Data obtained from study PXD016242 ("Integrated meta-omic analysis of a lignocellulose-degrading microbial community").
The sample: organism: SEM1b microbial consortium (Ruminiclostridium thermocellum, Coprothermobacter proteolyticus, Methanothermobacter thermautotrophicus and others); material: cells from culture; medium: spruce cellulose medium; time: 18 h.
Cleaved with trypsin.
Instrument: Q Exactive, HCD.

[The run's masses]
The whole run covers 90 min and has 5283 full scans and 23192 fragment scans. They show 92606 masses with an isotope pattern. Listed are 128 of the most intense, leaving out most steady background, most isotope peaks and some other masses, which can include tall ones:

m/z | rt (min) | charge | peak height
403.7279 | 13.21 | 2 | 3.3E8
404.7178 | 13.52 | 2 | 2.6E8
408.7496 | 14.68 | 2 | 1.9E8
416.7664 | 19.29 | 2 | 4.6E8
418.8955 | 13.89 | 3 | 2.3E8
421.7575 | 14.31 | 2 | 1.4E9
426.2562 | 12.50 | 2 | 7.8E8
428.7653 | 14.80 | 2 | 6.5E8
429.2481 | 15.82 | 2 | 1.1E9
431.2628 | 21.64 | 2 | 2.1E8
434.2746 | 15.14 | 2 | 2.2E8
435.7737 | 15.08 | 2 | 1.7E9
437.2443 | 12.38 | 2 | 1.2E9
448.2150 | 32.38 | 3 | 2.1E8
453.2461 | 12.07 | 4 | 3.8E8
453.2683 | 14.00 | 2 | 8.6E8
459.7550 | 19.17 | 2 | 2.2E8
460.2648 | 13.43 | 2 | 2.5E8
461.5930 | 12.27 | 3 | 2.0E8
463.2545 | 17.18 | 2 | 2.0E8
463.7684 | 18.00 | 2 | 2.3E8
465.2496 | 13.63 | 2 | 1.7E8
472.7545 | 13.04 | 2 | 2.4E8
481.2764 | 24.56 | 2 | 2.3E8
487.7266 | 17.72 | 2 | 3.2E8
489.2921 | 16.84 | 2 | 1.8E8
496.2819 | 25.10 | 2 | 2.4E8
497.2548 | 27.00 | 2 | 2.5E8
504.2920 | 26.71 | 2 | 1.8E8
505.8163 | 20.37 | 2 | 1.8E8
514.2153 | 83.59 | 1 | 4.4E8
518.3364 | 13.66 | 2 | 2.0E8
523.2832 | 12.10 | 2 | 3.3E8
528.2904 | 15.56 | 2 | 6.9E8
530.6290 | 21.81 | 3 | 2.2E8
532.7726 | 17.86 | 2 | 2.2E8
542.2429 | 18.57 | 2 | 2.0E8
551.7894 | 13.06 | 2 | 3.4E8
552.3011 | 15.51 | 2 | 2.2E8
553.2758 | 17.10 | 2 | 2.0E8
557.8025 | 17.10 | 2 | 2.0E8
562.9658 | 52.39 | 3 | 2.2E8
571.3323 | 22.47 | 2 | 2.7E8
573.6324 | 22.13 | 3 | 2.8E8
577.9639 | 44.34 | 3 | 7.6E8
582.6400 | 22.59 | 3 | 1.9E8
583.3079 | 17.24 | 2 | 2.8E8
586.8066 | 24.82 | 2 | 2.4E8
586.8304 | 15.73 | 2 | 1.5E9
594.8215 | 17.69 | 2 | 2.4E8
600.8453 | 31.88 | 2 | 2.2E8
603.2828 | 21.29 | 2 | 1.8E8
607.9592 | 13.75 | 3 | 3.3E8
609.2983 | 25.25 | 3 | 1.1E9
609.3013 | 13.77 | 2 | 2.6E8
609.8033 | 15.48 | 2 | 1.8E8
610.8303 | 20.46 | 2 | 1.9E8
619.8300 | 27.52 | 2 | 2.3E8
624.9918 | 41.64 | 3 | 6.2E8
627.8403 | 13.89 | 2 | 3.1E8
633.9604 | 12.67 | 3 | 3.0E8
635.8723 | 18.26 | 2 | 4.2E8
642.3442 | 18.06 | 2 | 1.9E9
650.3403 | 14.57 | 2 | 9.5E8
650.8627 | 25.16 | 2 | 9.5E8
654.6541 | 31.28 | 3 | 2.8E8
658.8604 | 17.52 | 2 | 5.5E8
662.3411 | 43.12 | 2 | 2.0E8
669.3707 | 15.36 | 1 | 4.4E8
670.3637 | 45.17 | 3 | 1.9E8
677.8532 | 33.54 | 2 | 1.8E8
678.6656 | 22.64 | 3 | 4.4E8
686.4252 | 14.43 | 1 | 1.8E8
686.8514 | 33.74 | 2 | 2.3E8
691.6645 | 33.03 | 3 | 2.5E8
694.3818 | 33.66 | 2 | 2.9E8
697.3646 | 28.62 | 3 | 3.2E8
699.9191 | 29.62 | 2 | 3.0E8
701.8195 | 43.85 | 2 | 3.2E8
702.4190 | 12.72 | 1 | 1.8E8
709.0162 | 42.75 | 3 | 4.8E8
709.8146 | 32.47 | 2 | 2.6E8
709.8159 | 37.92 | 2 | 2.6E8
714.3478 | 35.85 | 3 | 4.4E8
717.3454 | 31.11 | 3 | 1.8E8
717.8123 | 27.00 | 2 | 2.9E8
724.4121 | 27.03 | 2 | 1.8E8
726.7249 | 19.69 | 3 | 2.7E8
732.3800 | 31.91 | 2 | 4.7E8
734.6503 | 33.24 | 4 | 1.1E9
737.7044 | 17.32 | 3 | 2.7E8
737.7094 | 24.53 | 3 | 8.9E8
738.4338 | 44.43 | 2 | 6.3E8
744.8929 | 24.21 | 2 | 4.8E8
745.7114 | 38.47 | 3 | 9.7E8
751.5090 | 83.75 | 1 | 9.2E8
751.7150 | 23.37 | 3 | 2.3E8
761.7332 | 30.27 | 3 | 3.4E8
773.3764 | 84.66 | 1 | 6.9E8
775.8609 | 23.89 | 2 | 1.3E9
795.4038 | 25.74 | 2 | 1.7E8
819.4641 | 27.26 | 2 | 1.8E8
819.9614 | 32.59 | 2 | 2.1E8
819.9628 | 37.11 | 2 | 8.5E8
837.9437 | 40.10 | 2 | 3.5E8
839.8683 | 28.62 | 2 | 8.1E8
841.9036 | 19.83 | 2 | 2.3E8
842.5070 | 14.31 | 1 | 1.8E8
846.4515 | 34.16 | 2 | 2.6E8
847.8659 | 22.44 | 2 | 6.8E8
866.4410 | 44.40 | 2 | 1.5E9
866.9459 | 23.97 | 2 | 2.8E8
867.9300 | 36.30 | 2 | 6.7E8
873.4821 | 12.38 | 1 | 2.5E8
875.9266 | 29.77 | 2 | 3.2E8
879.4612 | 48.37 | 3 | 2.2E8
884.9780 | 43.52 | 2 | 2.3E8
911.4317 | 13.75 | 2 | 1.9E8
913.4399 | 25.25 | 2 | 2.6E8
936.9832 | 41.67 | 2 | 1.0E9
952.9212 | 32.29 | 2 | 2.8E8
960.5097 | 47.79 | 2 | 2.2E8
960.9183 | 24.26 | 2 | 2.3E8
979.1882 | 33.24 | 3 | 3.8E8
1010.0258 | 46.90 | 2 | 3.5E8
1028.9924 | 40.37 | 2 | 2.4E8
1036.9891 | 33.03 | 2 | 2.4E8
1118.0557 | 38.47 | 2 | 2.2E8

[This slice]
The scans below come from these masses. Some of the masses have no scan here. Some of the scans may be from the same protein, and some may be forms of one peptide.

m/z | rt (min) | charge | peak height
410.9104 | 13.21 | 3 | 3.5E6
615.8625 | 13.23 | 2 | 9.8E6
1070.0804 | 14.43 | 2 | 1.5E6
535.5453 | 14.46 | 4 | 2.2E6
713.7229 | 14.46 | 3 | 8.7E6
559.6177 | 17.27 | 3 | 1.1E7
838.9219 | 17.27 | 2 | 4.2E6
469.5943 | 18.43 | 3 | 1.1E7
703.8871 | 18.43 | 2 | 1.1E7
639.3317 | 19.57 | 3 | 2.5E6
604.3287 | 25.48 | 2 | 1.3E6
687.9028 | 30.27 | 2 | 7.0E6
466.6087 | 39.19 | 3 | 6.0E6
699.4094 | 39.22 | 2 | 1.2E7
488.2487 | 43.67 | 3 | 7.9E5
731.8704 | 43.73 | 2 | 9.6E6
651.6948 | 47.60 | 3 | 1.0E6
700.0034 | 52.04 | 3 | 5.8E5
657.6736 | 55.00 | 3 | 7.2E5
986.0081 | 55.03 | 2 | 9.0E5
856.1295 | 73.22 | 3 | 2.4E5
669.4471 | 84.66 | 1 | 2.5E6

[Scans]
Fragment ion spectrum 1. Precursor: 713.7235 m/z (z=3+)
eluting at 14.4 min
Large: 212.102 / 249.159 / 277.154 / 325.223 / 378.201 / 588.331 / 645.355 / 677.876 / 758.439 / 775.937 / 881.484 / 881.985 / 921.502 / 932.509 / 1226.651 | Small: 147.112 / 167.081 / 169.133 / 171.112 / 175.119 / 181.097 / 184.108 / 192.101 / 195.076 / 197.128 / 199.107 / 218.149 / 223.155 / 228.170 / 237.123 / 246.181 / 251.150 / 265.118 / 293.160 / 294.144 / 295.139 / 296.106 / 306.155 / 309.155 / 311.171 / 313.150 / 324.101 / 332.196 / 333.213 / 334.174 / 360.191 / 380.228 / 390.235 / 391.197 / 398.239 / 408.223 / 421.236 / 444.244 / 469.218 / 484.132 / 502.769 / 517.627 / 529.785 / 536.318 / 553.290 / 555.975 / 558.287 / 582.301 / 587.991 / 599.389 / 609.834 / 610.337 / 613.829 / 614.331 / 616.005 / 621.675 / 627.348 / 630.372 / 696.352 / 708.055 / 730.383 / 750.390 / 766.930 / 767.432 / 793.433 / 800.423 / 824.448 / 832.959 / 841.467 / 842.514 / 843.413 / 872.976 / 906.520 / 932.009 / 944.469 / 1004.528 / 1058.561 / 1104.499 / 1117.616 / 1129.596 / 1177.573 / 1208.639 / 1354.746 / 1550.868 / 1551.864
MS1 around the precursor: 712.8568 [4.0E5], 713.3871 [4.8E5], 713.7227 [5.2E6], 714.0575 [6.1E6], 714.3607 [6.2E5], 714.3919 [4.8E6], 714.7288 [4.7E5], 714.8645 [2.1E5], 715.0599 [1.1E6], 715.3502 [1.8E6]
Proposed sequence: IYTPNPVKPAHYIGPTGSVK
Certainty: 0.99
Fragment matches: y1 = 147.112, int(PV-CO) = 169.133, int(IG) = 171.112, int(TP-H2O) = 181.097, int(PN-CO) = 184.108, int(PV) = 197.128, int(TP) = 199.107, int(PN) = 212.102, y2-H2O = 228.170, int(YT-CO) = 237.123, y2 = 246.181, a2 = 249.159, int(YT) = 265.118, b2 = 277.154, int(TPN-H2O) = 295.139, int(PAH) = 306.155, int(PNP) = 309.155, int(NPV) = 311.171, int(TPN) = 313.150, int(PVK) = 325.223, y3 = 333.213, int(YIG) = 334.174, b3-H2O = 360.191, b3 = 378.201, y4 = 390.235, int(PNPV) = 408.223, int(PAHY) = 469.218, y10++ = 529.785, int(PNPVK) = 536.318, int(PAHYI) = 582.301, y17+++ = 587.991, y6 = 588.331, b11++ = 609.834, b11++ isotope = 610.337, y12++ = 613.829, y12++ isotope = 614.331, y18+++ = 621.675, y7-H2O = 627.348, int(PVKPAH) = 630.372, y7 = 645.355, y13++ = 677.876, parent-NH3+++ = 708.055, y8 = 758.439, y15-H2O++ = 766.930, y15-H2O++ isotope = 767.432, y15++ = 775.937, y16-NH3++ = 824.448, y16++ = 832.959, y17-NH3++ = 872.976, y17++ = 881.484, y17++ isotope = 881.985, y9 = 921.502, y18++ = 932.009, y18++ isotope = 932.509, y19-H2O++ = 1004.528, y10 = 1058.561, y11 = 1129.596, y12-H2O = 1208.639, y12 = 1226.651, y13 = 1354.746, y15 = 1550.868, y15 isotope = 1551.864

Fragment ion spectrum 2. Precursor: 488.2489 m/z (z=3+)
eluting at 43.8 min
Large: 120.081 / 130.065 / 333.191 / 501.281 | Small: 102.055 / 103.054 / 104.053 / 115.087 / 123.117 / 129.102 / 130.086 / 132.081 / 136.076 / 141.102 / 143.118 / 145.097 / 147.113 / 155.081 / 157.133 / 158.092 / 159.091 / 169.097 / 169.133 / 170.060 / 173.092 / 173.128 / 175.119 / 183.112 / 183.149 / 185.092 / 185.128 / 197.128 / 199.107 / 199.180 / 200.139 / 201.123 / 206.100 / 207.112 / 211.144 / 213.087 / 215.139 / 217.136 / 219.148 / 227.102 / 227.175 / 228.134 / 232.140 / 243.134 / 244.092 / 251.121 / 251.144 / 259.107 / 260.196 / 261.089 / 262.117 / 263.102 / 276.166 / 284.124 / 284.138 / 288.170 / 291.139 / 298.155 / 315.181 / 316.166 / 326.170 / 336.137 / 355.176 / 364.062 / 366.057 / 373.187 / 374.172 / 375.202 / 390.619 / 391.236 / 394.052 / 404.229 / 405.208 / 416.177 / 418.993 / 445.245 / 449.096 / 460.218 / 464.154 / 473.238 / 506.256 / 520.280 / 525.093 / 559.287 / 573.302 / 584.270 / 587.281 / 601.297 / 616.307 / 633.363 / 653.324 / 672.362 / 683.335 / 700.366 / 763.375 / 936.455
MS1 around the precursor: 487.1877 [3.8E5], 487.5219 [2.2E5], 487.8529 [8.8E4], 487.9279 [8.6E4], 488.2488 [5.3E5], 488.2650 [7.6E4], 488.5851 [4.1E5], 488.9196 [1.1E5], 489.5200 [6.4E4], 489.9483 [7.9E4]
Proposed sequence: VPEFNLFDPAWK
Certainty: 0.99
Fragment matches: imm. E = 102.055, imm. F = 120.081, y1-H2O = 129.102, y1-NH3 = 130.086, int(PA-CO) = 141.102, y1 = 147.113, imm. W = 159.091, int(PA) = 169.097, a2 = 169.133, int(DP-CO) = 185.092, b2 = 197.128, int(PE-CO) = 199.107, int(NL-CO) = 200.139, int(DP) = 213.087, int(PE) = 227.102, int(NL) = 228.134, y4++ = 251.144, int(FN) = 262.117, int(FD) = 263.102, int(DPA) = 284.124, y2-H2O = 315.181, y2-NH3 = 316.166, b3 = 326.170, y2 = 333.191, int(PAW) = 355.176, y6-H2O++ = 373.187, int(PEF) = 374.172, int(FNL) = 375.202, y3 = 404.229, a4 = 445.245, b4 = 473.238, y4 = 501.281, a5 = 559.287, b5 = 587.281, int(PEFNL) = 601.297, y5 = 616.307, b6-NH3 = 683.335, b6 = 700.366, y6 = 763.375
Likely interfering peptide: ATENIDAIIEMIK, charge 3, m/z 487.59; its peaks: b2 = 173.092, y2 = 260.196, y3 = 391.236, b4 = 416.177, y4 = 520.280, y5 = 633.363

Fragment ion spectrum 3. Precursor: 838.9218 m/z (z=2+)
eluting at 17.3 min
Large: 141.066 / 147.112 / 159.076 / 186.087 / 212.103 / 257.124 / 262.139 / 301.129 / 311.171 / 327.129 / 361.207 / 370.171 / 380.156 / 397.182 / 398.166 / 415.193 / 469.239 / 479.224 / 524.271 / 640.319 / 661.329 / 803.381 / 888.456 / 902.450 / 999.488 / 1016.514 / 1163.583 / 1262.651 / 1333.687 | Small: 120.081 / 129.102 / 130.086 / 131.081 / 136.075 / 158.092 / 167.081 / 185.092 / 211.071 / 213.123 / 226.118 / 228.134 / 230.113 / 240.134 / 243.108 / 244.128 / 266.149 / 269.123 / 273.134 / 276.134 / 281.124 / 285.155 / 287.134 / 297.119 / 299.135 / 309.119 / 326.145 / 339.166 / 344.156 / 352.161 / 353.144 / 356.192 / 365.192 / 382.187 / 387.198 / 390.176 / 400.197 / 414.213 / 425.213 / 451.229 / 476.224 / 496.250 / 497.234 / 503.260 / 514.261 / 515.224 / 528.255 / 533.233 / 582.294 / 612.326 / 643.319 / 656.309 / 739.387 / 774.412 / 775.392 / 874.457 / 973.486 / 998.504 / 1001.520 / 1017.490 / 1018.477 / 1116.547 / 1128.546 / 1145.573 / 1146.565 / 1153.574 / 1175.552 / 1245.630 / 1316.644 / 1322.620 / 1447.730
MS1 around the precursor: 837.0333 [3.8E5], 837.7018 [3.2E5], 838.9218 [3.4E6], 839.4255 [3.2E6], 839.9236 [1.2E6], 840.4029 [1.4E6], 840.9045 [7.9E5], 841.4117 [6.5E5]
Proposed sequence: GTANAVFQNIHYVDK
Certainty: 0.99
Fragment matches: imm. F = 120.081, y1-H2O = 129.102, y1-NH3 = 130.086, a2 = 131.081, imm. Y = 136.075, b2-H2O = 141.066, y1 = 147.112, int(AN-CO) = 158.092, b2 = 159.076, int(AN) = 186.087, b3-H2O = 212.103, int(NI) = 228.134, b3 = 230.113, int(QN) = 243.108, y2-H2O = 244.128, int(ANA) = 257.124, y2 = 262.139, int(TAN-H2O) = 269.123, int(HY-CO) = 273.134, int(FQ) = 276.134, int(NAV) = 285.155, int(TAN) = 287.134, int(HY) = 301.129, b4-H2O = 326.145, b4-NH3 = 327.129, b4 = 344.156, int(QNI) = 356.192, y3 = 361.207, int(NIH) = 365.192, a5 = 387.198, int(FQN) = 390.176, b5-H2O = 397.182, b5-NH3 = 398.166, int(HYV) = 400.197, int(IHY) = 414.213, b5 = 415.193, b6-H2O = 496.250, b6-NH3 = 497.234, int(FQNI) = 503.260, b6 = 514.261, int(HYVD) = 515.224, y4 = 524.271, int(NIHY) = 528.255, y9++ = 582.294, b7-H2O = 643.319, b7 = 661.329, y6 = 774.412, y7 = 888.456, b10-H2O = 998.504, b10-NH3 = 999.488, b10 = 1016.514, y9-H2O = 1145.573, y9-NH3 = 1146.565, b11 = 1153.574, y9 = 1163.583, y10-NH3 = 1245.630, y10 = 1262.651, b12 = 1316.644, y11 = 1333.687, y12 = 1447.730

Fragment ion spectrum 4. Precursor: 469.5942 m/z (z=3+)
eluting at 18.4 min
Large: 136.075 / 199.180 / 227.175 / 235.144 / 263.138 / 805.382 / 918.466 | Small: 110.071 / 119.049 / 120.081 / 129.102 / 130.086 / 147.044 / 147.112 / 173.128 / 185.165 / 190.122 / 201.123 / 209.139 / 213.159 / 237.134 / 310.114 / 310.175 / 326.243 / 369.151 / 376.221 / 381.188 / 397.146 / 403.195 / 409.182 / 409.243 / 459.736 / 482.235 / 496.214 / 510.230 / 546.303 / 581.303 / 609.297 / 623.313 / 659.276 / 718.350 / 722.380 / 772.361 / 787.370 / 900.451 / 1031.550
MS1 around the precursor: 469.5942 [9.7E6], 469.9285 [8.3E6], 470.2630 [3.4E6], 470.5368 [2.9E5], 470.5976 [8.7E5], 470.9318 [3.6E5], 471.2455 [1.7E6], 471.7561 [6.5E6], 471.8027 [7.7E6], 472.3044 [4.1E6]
Proposed sequence: YVIILSGDHVYK
Certainty: 0.99
Fragment matches: imm. H = 110.071, y1-H2O = 129.102, y1-NH3 = 130.086, imm. Y = 136.075, y1 = 147.112, int(LS-CO) = 173.128, int(VI-CO) = 185.165, int(II-CO) = 199.180, int(LS) = 201.123, int(HV-CO) = 209.139, int(VI) = 213.159, int(II) = 227.175, a2 = 235.144, int(HV) = 237.134, b2 = 263.138, int(GDH) = 310.114, y2 = 310.175, int(VII) = 326.243, b3 = 376.221, int(SGDH) = 397.146, y7++ = 403.195, int(GDHV) = 409.182, y3 = 409.243, y8++ = 459.736, y4 = 546.303, y6 = 718.350, y7-H2O = 787.370, y7 = 805.382, y8-H2O = 900.451, y8 = 918.466, y9 = 1031.550

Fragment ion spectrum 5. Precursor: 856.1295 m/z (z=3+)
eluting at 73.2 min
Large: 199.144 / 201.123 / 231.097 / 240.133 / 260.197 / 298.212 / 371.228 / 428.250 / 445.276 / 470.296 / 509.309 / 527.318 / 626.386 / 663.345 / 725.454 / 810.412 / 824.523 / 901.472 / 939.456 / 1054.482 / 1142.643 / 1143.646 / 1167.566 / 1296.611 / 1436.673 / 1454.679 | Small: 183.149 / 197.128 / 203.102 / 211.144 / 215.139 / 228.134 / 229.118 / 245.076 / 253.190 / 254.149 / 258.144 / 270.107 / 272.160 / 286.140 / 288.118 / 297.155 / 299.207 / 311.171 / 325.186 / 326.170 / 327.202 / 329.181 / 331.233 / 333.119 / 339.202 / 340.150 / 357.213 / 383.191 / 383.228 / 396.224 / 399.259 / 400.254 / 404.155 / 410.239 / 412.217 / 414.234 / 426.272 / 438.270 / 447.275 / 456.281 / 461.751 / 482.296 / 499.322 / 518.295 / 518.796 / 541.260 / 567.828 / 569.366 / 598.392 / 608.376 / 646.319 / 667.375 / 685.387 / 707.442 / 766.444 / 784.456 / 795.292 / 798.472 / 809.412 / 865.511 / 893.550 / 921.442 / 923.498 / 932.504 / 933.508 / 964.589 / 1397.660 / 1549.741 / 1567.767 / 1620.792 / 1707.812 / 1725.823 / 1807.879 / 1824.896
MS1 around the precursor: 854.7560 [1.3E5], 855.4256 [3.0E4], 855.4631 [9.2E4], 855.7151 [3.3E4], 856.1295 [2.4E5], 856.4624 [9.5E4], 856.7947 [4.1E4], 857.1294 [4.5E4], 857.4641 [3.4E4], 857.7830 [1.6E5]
Proposed sequence: QLNPQEVLLVVDAMLGQEAANIAK with an M+2 precursor
Certainty: 0.40
Next best: Q(+0.98)LNPQEVLLVVDAMLGQEAANIAK with an M+1 precursor [0.05]; QLN(+0.98)PQEVLLVVDAMLGQEAANIAK with an M+1 precursor [0.05]; other [0.50]
Fragment matches, taking the likeliest candidate: y2-NH3 = 201.123, y3 = 331.233, y4-NH3 = 428.250, y4 = 445.276, b7 = 809.412, b7 isotope = 810.412, y9 = 901.472

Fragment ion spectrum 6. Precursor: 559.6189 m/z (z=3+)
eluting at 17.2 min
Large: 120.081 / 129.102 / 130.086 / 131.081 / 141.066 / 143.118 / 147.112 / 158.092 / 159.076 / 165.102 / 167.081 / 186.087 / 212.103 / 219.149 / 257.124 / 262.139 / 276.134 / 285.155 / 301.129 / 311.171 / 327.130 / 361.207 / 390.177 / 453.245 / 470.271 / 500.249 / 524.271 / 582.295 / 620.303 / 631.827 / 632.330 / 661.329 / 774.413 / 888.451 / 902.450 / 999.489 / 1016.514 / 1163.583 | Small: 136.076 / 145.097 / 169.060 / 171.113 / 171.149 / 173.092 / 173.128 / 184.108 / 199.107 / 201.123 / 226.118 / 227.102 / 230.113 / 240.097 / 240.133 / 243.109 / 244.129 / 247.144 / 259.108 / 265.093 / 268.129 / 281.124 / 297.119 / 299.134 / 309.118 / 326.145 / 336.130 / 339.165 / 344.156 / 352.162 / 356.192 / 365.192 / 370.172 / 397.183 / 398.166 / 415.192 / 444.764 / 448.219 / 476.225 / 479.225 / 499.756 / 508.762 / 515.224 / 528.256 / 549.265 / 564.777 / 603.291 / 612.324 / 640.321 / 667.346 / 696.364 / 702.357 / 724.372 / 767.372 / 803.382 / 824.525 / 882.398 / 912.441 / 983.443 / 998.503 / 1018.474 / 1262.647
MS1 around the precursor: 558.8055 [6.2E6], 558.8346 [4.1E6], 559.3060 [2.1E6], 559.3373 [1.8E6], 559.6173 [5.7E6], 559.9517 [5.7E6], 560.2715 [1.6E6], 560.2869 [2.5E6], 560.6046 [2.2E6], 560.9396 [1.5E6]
Same neutral mass as scan 3, in a different charge state and at about the same time. The peaks in common include scan 3's y2, y3, y4, y6, y7, y9, y9++ and y10.
Proposed sequence: GTANAVFQNIHYVDK
Certainty: 0.99
Fragment matches: imm. F = 120.081, y1-H2O = 129.102, y1-NH3 = 130.086, a2 = 131.081, imm. Y = 136.076, b2-H2O = 141.066, int(AV-CO) = 143.118, int(TA-CO) = 145.097, y1 = 147.112, int(AN-CO) = 158.092, b2 = 159.076, int(AV) = 171.113, int(TA) = 173.092, int(AN) = 186.087, b3-H2O = 212.103, int(VF-CO) = 219.149, b3 = 230.113, int(QN) = 243.109, y2-H2O = 244.129, int(VF) = 247.144, int(ANA) = 257.124, y2 = 262.139, int(FQ) = 276.134, int(NAV) = 285.155, int(HY) = 301.129, b4-H2O = 326.145, b4-NH3 = 327.130, b4 = 344.156, int(QNI) = 356.192, y3 = 361.207, int(NIH) = 365.192, int(FQN) = 390.177, b5-H2O = 397.183, b5-NH3 = 398.166, b5 = 415.192, y8-H2O++ = 499.756, y8-NH3++ = 500.249, y8++ = 508.762, int(HYVD) = 515.224, y4 = 524.271, int(NIHY) = 528.256, y9++ = 582.295, y10++ = 631.827, y10++ isotope = 632.330, b7 = 661.329, y11++ = 667.346, y12++ = 724.372, y6 = 774.413, y7 = 888.451, b10-H2O = 998.503, b10-NH3 = 999.489, b10 = 1016.514, y9 = 1163.583, y10 = 1262.647

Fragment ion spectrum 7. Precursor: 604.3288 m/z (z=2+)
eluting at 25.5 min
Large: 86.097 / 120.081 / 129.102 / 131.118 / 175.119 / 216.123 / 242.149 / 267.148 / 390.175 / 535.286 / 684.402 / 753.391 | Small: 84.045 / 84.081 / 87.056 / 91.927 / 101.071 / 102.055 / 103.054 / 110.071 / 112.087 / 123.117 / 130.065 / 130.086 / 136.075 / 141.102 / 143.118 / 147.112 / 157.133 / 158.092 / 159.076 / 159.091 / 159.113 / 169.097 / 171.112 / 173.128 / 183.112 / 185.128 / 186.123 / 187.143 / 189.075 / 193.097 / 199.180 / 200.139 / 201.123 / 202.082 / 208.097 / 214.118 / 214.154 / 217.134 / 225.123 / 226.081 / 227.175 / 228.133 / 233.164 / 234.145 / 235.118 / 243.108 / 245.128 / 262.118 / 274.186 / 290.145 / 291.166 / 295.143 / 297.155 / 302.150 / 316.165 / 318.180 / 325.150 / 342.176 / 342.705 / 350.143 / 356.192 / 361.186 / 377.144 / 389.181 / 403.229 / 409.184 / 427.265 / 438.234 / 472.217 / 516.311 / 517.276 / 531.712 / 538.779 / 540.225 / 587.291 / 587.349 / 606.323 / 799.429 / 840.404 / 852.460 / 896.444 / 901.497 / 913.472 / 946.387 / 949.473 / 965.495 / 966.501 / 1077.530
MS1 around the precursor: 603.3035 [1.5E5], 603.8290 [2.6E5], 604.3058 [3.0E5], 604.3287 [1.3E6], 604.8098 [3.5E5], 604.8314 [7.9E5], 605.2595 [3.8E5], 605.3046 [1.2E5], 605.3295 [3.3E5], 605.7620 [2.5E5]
Proposed sequence: IQNVFAPFGSK
Certainty: 0.99
Fragment matches: imm. Q-NH3 = 84.045, imm. K-NH3 = 84.081, imm. L/I = 86.097, imm. N = 87.056, imm. Q = 101.071, imm. F = 120.081, y1-H2O = 129.102, y1-NH3 = 130.086, int(AP-CO) = 141.102, y1 = 147.112, int(AP) = 169.097, int(NV-CO) = 186.123, int(NV) = 214.118, a2 = 214.154, int(PF-CO) = 217.134, b2-NH3 = 225.123, y2 = 234.145, b2 = 242.149, int(QN) = 243.108, int(PF) = 245.128, y3 = 291.166, int(PFG) = 302.150, int(FAP) = 316.165, int(VFA) = 318.180, int(QNV) = 342.176, b3 = 356.192, int(NVF) = 361.186, int(PFGS) = 389.181, y4 = 438.234, y5-H2O = 517.276, y5 = 535.286, y10-H2O++ = 538.779, y6 = 606.323, y7 = 753.391, y8 = 852.460, y9-NH3 = 949.473, y9 = 966.501, y10-NH3 = 1077.530

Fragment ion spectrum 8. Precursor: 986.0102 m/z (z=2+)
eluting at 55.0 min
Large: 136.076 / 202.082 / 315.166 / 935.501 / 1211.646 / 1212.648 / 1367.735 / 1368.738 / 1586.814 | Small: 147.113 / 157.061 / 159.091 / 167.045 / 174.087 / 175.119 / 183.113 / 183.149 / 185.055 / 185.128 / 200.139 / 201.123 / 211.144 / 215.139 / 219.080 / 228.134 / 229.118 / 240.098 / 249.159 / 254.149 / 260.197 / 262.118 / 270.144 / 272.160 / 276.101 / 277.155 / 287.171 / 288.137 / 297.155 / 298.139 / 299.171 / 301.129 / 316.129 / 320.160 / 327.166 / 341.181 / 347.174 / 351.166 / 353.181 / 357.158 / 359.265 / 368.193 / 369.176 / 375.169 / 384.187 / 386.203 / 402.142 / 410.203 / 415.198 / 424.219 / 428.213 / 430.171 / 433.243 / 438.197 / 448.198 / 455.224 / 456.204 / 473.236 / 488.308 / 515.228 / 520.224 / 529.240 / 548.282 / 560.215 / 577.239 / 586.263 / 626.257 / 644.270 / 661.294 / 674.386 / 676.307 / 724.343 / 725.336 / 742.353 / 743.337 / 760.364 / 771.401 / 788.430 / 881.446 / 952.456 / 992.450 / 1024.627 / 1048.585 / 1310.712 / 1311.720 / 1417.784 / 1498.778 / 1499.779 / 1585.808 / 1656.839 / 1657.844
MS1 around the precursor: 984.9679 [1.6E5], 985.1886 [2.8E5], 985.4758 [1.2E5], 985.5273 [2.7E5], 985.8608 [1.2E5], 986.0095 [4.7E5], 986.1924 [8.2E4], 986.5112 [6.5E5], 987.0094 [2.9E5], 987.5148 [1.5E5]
Proposed sequence: SNLASMGVYIFNWEVLK
Certainty: 0.99
Fragment matches: imm. Y = 136.076, y1 = 147.113, imm. W = 159.091, a2 = 174.087, b2-NH3 = 185.055, int(LA) = 185.128, int(NL-CO) = 200.139, int(EV-CO) = 201.123, b2 = 202.082, int(SM) = 219.080, int(NL) = 228.134, int(EV) = 229.118, int(YI-CO) = 249.159, int(LAS-H2O) = 254.149, y2 = 260.197, int(FN) = 262.118, int(LAS) = 272.160, int(SMG) = 276.101, int(YI) = 277.155, a3 = 287.171, int(MGV) = 288.137, b3-H2O = 297.155, b3-NH3 = 298.139, int(NLA) = 299.171, int(NW) = 301.129, b3 = 315.166, int(WE) = 316.129, int(GVY) = 320.160, y3 = 359.265, b4-H2O = 368.193, b4-NH3 = 369.176, int(SMGV) = 375.169, b4 = 386.203, int(WEV) = 415.198, int(YIF) = 424.219, int(NWE) = 430.171, int(GVYI) = 433.243, int(FNW) = 448.198, b5-H2O = 455.224, b5-NH3 = 456.204, b5 = 473.236, y4 = 488.308, int(NWEV) = 529.240, int(FNWE) = 577.239, b6-H2O = 586.263, b7-NH3 = 644.270, b7 = 661.294, y5 = 674.386, b8-H2O = 742.353, b8-NH3 = 743.337, b8 = 760.364, y6-NH3 = 771.401, y6 = 788.430, y7 = 935.501, y8 = 1048.585, y9 = 1211.646, y9 isotope = 1212.648, y10 = 1310.712, y10 isotope = 1311.720, y11 = 1367.735, y11 isotope = 1368.738, y12 = 1498.778, y12 isotope = 1499.779, y13 = 1585.808, y13 isotope = 1586.814, y14 = 1656.839, y14 isotope = 1657.844

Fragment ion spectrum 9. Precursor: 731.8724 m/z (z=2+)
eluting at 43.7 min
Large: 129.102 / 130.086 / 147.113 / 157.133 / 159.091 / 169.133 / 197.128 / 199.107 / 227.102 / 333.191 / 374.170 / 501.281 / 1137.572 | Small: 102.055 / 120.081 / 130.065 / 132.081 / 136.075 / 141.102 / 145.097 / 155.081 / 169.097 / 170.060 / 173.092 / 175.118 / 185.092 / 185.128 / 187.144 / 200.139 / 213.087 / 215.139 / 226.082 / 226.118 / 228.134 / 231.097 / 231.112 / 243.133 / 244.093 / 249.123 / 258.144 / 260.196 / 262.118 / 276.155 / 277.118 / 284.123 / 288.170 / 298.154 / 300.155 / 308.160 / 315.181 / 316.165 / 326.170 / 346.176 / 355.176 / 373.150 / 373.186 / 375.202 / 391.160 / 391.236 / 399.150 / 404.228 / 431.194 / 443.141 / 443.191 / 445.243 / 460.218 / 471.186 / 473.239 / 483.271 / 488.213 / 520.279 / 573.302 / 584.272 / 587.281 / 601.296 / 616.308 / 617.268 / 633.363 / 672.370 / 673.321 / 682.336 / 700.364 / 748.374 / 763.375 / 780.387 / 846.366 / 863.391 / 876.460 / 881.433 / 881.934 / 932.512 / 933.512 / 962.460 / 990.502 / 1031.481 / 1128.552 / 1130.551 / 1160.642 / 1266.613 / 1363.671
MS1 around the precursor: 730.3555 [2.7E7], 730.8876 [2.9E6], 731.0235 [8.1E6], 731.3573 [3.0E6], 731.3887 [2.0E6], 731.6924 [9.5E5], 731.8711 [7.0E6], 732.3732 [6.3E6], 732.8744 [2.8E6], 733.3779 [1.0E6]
The same neutral mass as scan 2, at another charge and at about the same time. Recurring here: that scan's b5, b6, y1, y2, y3, y4, y5 and y6.
Proposed sequence: VPEFNLFDPAWK
Certainty: 0.99
Fragment matches: imm. E = 102.055, imm. F = 120.081, y1-H2O = 129.102, y1-NH3 = 130.086, int(PA-CO) = 141.102, y1 = 147.113, imm. W = 159.091, int(PA) = 169.097, a2 = 169.133, int(DP-CO) = 185.092, b2 = 197.128, int(PE-CO) = 199.107, int(NL-CO) = 200.139, int(DP) = 213.087, int(PE) = 227.102, int(NL) = 228.134, int(EF-CO) = 249.123, int(FN) = 262.118, int(EF) = 277.118, int(DPA) = 284.123, b3-H2O = 308.160, y2-H2O = 315.181, y2-NH3 = 316.165, b3 = 326.170, y2 = 333.191, int(PAW) = 355.176, int(EFN-H2O) = 373.150, y6-H2O++ = 373.186, int(PEF) = 374.170, int(FNL) = 375.202, int(EFN) = 391.160, y3 = 404.228, int(FDPA) = 431.194, a4 = 445.243, b4 = 473.239, y4-H2O = 483.271, int(PEFN) = 488.213, y4 = 501.281, b5 = 587.281, int(PEFNL) = 601.296, y5 = 616.308, a6 = 672.370, y11++ = 682.336, b6 = 700.364, y6 = 763.375, y7 = 876.460, b8 = 962.460, y8 = 990.502, b10 = 1130.551, y9 = 1137.572, y10 = 1266.613, y11 = 1363.671

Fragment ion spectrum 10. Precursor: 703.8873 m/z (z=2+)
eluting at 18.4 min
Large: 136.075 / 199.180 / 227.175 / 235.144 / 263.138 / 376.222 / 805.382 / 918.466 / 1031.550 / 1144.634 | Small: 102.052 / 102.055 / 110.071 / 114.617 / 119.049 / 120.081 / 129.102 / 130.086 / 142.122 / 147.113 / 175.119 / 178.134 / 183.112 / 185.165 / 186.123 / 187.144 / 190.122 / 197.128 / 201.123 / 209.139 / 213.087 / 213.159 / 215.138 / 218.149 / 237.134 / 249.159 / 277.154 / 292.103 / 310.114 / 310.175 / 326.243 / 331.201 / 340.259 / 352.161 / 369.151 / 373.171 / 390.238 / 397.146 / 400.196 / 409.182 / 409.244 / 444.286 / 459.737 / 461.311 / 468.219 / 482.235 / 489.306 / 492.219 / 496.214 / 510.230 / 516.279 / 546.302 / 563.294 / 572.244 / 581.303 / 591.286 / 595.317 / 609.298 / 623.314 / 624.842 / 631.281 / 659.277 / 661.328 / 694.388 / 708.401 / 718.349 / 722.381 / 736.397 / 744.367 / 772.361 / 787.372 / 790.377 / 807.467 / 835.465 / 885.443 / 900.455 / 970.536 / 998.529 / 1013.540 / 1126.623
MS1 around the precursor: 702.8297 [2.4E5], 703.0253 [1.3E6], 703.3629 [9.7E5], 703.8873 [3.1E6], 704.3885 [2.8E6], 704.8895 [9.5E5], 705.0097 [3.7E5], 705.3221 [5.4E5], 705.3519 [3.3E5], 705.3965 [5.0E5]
Same neutral mass as scan 4, at another charge and at about the same time. Shared peaks include scan 4's y2, y3, y4, y6, y7, y8, y8++ and y9.
Proposed sequence: YVIILSGDHVYK
Certainty: 0.99
Fragment matches: imm. H = 110.071, y1-H2O = 129.102, y1-NH3 = 130.086, imm. Y = 136.075, y1 = 147.113, int(LS-H2O) = 183.112, int(VI-CO) = 185.165, int(II-CO) = 199.180, int(LS) = 201.123, int(HV-CO) = 209.139, int(VI) = 213.159, int(II) = 227.175, a2 = 235.144, int(HV) = 237.134, b2 = 263.138, int(GDH) = 310.114, y2 = 310.175, int(VII) = 326.243, int(IIL) = 340.259, int(DHV) = 352.161, int(LSGD) = 373.171, b3 = 376.222, int(SGDH) = 397.146, int(HVY) = 400.196, int(GDHV) = 409.182, y3 = 409.244, y8++ = 459.737, a4 = 461.311, b4 = 489.306, y9++ = 516.279, y4 = 546.302, y5 = 661.328, y6 = 718.349, y7-H2O = 787.372, y7 = 805.382, y8-H2O = 900.455, y8 = 918.466, a9 = 970.536, b9 = 998.529, y9-H2O = 1013.540, y9 = 1031.550, y10-H2O = 1126.623, y10 = 1144.634

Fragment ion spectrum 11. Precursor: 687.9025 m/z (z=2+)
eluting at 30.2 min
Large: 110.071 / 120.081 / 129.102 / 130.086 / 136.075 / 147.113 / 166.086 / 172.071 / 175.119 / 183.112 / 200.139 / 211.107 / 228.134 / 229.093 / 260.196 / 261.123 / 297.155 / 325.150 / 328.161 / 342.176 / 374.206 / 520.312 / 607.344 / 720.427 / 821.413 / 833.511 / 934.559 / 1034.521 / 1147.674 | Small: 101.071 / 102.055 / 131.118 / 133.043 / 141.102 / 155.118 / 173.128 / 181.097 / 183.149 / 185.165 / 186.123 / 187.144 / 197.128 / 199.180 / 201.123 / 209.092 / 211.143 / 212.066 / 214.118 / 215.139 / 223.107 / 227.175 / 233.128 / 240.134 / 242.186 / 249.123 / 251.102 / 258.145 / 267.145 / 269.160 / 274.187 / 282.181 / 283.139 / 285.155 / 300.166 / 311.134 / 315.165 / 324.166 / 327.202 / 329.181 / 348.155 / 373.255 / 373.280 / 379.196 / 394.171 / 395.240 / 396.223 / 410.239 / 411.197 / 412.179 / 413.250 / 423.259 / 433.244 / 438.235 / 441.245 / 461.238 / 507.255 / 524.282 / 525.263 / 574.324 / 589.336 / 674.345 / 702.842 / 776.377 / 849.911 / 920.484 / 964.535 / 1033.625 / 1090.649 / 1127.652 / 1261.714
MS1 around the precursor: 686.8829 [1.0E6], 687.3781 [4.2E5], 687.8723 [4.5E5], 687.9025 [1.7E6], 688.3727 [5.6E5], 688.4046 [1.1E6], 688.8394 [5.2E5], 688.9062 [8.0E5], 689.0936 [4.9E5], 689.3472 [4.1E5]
Proposed sequence: INGGVTILSPYLK
Certainty: 0.99
Fragment matches: y1-H2O = 129.102, y1-NH3 = 130.086, imm. Y = 136.075, y1 = 147.113, int(NG) = 172.071, int(VT-CO) = 173.128, int(VT-H2O) = 183.112, int(TI-CO) = 187.144, int(TI-H2O) = 197.128, int(IL-CO) = 199.180, a2 = 200.139, int(VT) = 201.123, b2-NH3 = 211.107, int(GGV) = 214.118, int(TI) = 215.139, int(IL) = 227.175, b2 = 228.134, int(NGG) = 229.093, int(PY-CO) = 233.128, int(GVT-H2O) = 240.134, y2-H2O = 242.186, int(GVT) = 258.145, y2 = 260.196, int(PY) = 261.123, b3-H2O = 267.145, b3 = 285.155, int(GGVT) = 315.165, b4-H2O = 324.166, b4-NH3 = 325.150, int(NGGV) = 328.161, b4 = 342.176, int(SPY) = 348.155, int(PYL) = 374.206, a5 = 413.250, y3 = 423.259, b5 = 441.245, int(LSPY) = 461.238, y4 = 520.312, b6-H2O = 524.282, b6-NH3 = 525.263, y5-H2O = 589.336, y5 = 607.344, y6 = 720.427, y7 = 833.511, y8 = 934.559, y9 = 1033.625, y10 = 1090.649, y11 = 1147.674, y12 = 1261.714

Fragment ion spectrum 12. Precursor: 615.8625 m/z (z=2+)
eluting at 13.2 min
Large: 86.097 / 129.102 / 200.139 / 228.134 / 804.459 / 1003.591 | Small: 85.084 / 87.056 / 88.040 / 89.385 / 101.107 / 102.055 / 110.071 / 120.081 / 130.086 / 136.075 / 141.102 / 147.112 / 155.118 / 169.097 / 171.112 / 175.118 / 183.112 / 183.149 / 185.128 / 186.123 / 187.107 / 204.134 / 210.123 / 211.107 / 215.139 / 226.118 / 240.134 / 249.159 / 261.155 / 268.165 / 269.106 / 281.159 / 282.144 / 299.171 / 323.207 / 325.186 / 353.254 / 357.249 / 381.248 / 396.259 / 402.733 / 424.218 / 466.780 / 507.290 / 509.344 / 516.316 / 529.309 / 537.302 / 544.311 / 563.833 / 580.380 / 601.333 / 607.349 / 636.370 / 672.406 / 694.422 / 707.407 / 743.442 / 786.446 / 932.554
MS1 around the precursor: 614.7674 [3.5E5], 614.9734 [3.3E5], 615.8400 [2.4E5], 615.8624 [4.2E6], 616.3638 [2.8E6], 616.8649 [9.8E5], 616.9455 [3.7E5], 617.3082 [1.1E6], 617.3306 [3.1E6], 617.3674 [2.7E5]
Proposed sequence: NIAKPAVLYGGK
Certainty: 0.99
Fragment matches: imm. L/I = 86.097, a1 = 87.056, imm. K = 101.107, y1-H2O = 129.102, y1-NH3 = 130.086, imm. Y = 136.075, int(PA-CO) = 141.102, y1 = 147.112, int(PA) = 169.097, int(AV) = 171.112, int(IA) = 185.128, y2-H2O = 186.123, y2-NH3 = 187.107, a2 = 200.139, y2 = 204.134, b2-H2O = 210.123, b2-NH3 = 211.107, b2 = 228.134, y3 = 261.155, int(PAV) = 268.165, b3-H2O = 281.159, b3-NH3 = 282.144, b3 = 299.171, int(PAVL) = 381.248, int(KPAV) = 396.259, y8++ = 402.733, y4 = 424.218, y9++ = 466.780, b5-NH3 = 507.290, y5 = 537.302, int(PAVLY) = 544.311, int(PAVLYG) = 601.333, parent-NH3++ = 607.349, y6 = 636.370, b7 = 694.422, y7 = 707.407, y8 = 804.459, y9 = 932.554, y10 = 1003.591

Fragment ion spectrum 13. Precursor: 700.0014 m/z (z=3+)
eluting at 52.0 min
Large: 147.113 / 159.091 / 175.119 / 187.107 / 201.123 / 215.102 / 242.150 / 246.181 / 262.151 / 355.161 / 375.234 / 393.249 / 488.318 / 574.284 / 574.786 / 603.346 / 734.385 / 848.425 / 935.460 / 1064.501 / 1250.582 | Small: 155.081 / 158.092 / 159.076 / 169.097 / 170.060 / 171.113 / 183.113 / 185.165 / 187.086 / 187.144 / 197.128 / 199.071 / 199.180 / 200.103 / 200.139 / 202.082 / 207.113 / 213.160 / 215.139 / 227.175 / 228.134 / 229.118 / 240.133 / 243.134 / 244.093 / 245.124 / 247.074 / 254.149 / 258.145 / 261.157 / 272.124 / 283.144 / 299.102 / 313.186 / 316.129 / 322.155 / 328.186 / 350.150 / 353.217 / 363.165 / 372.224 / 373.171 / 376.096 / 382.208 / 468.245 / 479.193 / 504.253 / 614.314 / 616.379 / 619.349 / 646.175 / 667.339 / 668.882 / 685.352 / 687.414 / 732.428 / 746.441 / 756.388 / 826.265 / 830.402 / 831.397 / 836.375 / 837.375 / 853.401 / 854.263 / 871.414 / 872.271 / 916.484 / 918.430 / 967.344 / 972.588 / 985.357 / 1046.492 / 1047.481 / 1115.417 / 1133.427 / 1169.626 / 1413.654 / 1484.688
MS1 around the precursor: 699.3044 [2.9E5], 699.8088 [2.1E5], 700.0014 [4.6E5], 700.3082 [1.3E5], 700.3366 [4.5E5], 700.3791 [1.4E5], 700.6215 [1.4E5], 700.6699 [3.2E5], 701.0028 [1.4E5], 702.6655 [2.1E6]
Proposed sequence: DVGTIQAYWESNMDLISR
Certainty: 0.99
Fragment matches: y1-NH3 = 158.092, int(GT) = 159.076, imm. W = 159.091, y1 = 175.119, int(IS-H2O) = 183.113, a2 = 187.107, int(TI-CO) = 187.144, int(TI-H2O) = 197.128, int(LI-CO) = 199.180, int(QA) = 200.103, int(IS) = 201.123, int(SN) = 202.082, b2 = 215.102, int(TI) = 215.139, int(LI) = 227.175, int(DL) = 229.118, int(VGT-H2O) = 240.133, int(IQ) = 242.150, y2-NH3 = 245.124, int(MD) = 247.074, int(VGT) = 258.145, y2 = 262.151, b3 = 272.124, int(IQA) = 313.186, int(WE) = 316.129, int(YW-CO) = 322.155, int(YW) = 350.150, b4-H2O = 355.161, int(QAY) = 363.165, b4 = 373.171, y3 = 375.234, b5-H2O = 468.245, int(YWE) = 479.193, y4 = 488.318, y5 = 603.346, b6 = 614.314, b7-H2O = 667.339, b7 = 685.352, y6 = 734.385, b8-H2O = 830.402, y8-NH3 = 918.430, y8 = 935.460, y9-H2O = 1046.492, y9-NH3 = 1047.481, y9 = 1064.501, y11 = 1413.654, y12 = 1484.688

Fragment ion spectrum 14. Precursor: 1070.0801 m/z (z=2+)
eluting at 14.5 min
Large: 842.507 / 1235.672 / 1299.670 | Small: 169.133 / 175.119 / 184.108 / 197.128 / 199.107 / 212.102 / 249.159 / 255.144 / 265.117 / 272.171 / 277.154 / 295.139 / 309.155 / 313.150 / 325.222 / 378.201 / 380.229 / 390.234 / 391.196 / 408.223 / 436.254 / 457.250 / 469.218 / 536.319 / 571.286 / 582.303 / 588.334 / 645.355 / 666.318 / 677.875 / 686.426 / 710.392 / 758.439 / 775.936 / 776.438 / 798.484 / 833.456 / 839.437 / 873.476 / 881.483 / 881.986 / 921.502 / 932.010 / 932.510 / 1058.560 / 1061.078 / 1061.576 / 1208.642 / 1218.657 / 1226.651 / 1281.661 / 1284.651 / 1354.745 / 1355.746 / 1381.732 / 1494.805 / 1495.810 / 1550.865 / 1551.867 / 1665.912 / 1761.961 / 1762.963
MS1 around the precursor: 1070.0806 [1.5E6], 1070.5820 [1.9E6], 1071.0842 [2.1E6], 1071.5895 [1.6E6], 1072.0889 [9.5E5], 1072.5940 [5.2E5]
Same neutral mass as scan 1, at another charge and at about the same time. Recurring here: scan 1's y10, y12, y13, y13++, y15, y15++, y17++ and y18++.
Proposed sequence: IYTPNPVKPAHYIGPTGSVK
Certainty: 0.99
Fragment matches: a2 = 249.159, b2 = 277.154, int(TPN-H2O) = 295.139, int(PNP) = 309.155, int(TPN) = 313.150, int(PVK) = 325.222, b3 = 378.201, y4 = 390.234, int(PNPV) = 408.223, int(PAHY) = 469.218, int(PNPVK) = 536.319, b5-H2O = 571.286, int(PAHYI) = 582.303, y6 = 588.334, y7 = 645.355, y13++ = 677.875, y8 = 758.439, y15++ = 775.936, y15++ isotope = 776.438, y17++ = 881.483, y17++ isotope = 881.986, y9 = 921.502, y18++ = 932.010, y18++ isotope = 932.510, y10 = 1058.560, parent-H2O++ = 1061.078, parent-NH3++ = 1061.576, y12-H2O = 1208.642, b11 = 1218.657, y12 = 1226.651, y13 = 1354.745, y13 isotope = 1355.746, b12 = 1381.732, b13 = 1494.805, b13 isotope = 1495.810, y15 = 1550.865, y15 isotope = 1551.867, y17 = 1761.961, y17 isotope = 1762.963

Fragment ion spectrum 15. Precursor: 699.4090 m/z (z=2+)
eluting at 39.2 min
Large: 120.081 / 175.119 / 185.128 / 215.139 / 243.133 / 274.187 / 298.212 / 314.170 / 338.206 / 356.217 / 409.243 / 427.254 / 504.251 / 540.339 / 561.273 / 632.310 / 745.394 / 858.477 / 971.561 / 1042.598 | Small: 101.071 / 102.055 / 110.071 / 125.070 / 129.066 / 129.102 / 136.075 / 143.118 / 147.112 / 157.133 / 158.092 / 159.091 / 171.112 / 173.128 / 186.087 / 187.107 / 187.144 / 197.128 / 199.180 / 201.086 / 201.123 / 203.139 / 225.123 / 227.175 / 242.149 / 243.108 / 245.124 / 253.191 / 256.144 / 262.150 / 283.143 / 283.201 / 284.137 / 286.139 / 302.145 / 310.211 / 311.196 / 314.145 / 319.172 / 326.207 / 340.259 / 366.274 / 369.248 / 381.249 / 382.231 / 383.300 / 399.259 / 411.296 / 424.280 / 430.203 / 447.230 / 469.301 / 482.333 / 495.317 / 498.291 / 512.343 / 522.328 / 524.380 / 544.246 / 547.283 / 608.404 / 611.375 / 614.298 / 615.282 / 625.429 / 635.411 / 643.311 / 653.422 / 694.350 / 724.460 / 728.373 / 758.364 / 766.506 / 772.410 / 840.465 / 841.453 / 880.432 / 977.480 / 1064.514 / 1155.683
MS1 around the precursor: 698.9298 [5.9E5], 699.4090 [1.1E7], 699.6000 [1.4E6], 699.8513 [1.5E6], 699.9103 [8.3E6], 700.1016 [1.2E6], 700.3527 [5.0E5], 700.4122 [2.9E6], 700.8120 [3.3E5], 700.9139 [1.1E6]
Proposed sequence: EIIALLLAGGQGSR
Certainty: 0.95
Fragment matches: imm. Q = 101.071, a1 = 102.055, int(AG) = 129.066, int(IA-CO) = 157.133, y1-NH3 = 158.092, y1 = 175.119, int(IA) = 185.128, int(GQ) = 186.087, int(II-CO) = 199.180, a2 = 215.139, b2-H2O = 225.123, int(II) = 227.175, int(LAG) = 242.149, int(GGQ) = 243.108, b2 = 243.133, y2-NH3 = 245.124, y2 = 262.150, int(IIA) = 298.212, y3-NH3 = 302.145, int(AGGQ) = 314.145, y3 = 319.172, b3-H2O = 338.206, int(LLL) = 340.259, b3 = 356.217, a4 = 399.259, b4-H2O = 409.243, int(IIAL) = 411.296, b4 = 427.254, y4-NH3 = 430.203, y4 = 447.230, y5 = 504.251, a5 = 512.343, b5-H2O = 522.328, b5 = 540.339, y6-NH3 = 544.246, y6 = 561.273, y7-H2O = 614.298, y7-NH3 = 615.282, a6 = 625.429, y7 = 632.310, b6-H2O = 635.411, b6 = 653.422, y8-NH3 = 728.373, y8 = 745.394, b7 = 766.506, y9-H2O = 840.465, y9-NH3 = 841.453, y9 = 858.477, y10 = 971.561, y11 = 1042.598, y12 = 1155.683
Likely interfering peptide: AVDIVHHPDSVDFTVVSPWFTGDVR, charge 4, m/z 699.60; its peaks: b2 = 171.112, y2 = 274.187, b3 = 286.139, b5 = 498.291, y5 = 547.283, y6 = 694.350, b7 = 772.410, y7 = 880.432, y8 = 977.480, y9 = 1064.514

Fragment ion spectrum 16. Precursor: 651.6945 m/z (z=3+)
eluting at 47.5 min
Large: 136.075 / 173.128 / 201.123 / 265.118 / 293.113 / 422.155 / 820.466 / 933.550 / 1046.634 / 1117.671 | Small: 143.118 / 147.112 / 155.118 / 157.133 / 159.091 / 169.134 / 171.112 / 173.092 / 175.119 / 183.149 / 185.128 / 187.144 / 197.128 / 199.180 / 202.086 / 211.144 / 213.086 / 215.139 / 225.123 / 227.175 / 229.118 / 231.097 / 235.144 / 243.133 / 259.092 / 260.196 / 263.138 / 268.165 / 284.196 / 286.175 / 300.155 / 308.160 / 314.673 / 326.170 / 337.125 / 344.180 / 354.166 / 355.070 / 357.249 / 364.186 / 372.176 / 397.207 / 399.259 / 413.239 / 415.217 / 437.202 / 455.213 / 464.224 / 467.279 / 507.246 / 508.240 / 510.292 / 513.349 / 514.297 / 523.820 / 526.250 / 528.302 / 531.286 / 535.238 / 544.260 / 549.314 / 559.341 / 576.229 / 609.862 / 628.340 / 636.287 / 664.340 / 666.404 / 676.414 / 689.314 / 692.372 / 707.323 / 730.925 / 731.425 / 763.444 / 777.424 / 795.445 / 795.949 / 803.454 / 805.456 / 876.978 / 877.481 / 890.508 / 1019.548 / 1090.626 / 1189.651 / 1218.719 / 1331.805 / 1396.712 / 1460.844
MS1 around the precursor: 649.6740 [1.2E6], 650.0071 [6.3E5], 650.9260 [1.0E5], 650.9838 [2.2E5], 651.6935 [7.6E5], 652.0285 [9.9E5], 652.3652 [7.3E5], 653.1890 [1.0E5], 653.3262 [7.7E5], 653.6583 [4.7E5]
Proposed sequence: TVYEELTALLGSYRPLK
Certainty: 0.99
Fragment matches: imm. Y = 136.075, int(LG-CO) = 143.118, y1 = 147.112, int(AL-CO) = 157.133, int(LG) = 171.112, int(TA) = 173.092, a2 = 173.128, int(PL-CO) = 183.149, int(AL) = 185.128, int(LT-CO) = 187.144, int(LT-H2O) = 197.128, int(LL-CO) = 199.180, b2 = 201.123, int(PL) = 211.144, int(LT) = 215.139, int(EL-H2O) = 225.123, int(LL) = 227.175, int(EE-CO) = 231.097, int(VY-CO) = 235.144, int(EL) = 243.133, int(EE) = 259.092, y2 = 260.196, int(VY) = 263.138, int(YE-CO) = 265.118, int(LTA-H2O) = 268.165, int(LLG) = 284.196, int(LTA) = 286.175, int(YE) = 293.113, int(ELT-H2O) = 326.170, int(ELT) = 344.180, int(EEL-H2O) = 354.166, y3 = 357.249, b3 = 364.186, int(EEL) = 372.176, int(LTAL) = 399.259, int(ELTA) = 415.217, int(YEE) = 422.155, int(GSYR) = 464.224, y8++ = 467.279, y4 = 513.349, y9++ = 523.820, int(YEEL) = 535.238, y10++ = 559.341, y11++ = 609.862, y12++ = 666.404, y5 = 676.414, y13++ = 730.925, y13++ isotope = 731.425, y6 = 763.444, y14++ = 795.445, y14++ isotope = 795.949, y7 = 820.466, y15++ = 876.978, y15++ isotope = 877.481, y8 = 933.550, y9 = 1046.634, y10 = 1117.671, y11 = 1218.719, y12 = 1331.805, y13 = 1460.844

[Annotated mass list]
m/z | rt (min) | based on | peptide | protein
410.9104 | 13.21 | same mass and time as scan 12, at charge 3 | NIAKPAVLYGGK | glgC
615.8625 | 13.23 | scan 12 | NIAKPAVLYGGK | glgC
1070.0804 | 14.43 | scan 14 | IYTPNPVKPAHYIGPTGSVK | glgC
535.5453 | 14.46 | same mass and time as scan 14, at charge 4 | IYTPNPVKPAHYIGPTGSVK | glgC
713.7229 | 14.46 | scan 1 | IYTPNPVKPAHYIGPTGSVK | glgC
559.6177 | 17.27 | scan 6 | GTANAVFQNIHYVDK | glgC
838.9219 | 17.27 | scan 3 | GTANAVFQNIHYVDK | glgC
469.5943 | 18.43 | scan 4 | YVIILSGDHVYK | glgC
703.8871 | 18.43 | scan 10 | YVIILSGDHVYK | glgC
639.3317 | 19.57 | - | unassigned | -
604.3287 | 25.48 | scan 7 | IQNVFAPFGSK | signal-recognition-particle GTPase (B5Y8E9)
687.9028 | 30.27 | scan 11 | INGGVTILSPYLK | glgC
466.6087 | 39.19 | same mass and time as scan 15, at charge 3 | EIIALLLAGGQGSR | glgC
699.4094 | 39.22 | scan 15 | EIIALLLAGGQGSR | glgC
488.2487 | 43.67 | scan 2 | VPEFNLFDPAWK | glgC
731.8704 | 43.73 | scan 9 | VPEFNLFDPAWK | glgC
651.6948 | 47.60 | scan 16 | TVYEELTALLGSYRPLK | signal-recognition-particle GTPase (B5Y8E9)
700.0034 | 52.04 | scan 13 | DVGTIQAYWESNMDLISR | glgC
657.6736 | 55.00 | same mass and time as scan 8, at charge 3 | SNLASMGVYIFNWEVLK | glgC
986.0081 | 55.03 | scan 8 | SNLASMGVYIFNWEVLK | glgC
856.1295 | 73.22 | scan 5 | QLNPQEVLLVVDAMLGQEAANIAK with an M+2 precursor (only a guess) | signal-recognition-particle GTPase (B5Y8E9), if the peptide is right
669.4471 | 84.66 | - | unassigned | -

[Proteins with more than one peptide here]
- Scans 1, 2, 3, 4, 6, 8, 9, 10, 11, 12, 13, 14 and 15: 9 peptides of Glucose-1-phosphate adenylyltransferase (glgC, A3DK82, Acetivibrio thermocellus). These scans cover residues 5-18, 25-36, 81-93, 102-116, 121-132, 187-203 and 245-294 of its 426 residues.
- Scans 7 and 16: 2 peptides of signal-recognition-particle GTPase (COPRO5265_0698, B5Y8E9, Coprothermobacter proteolyticus). These scans cover residues 9-19 and 75-91 of its 434 residues. Scan 5 may belong here too.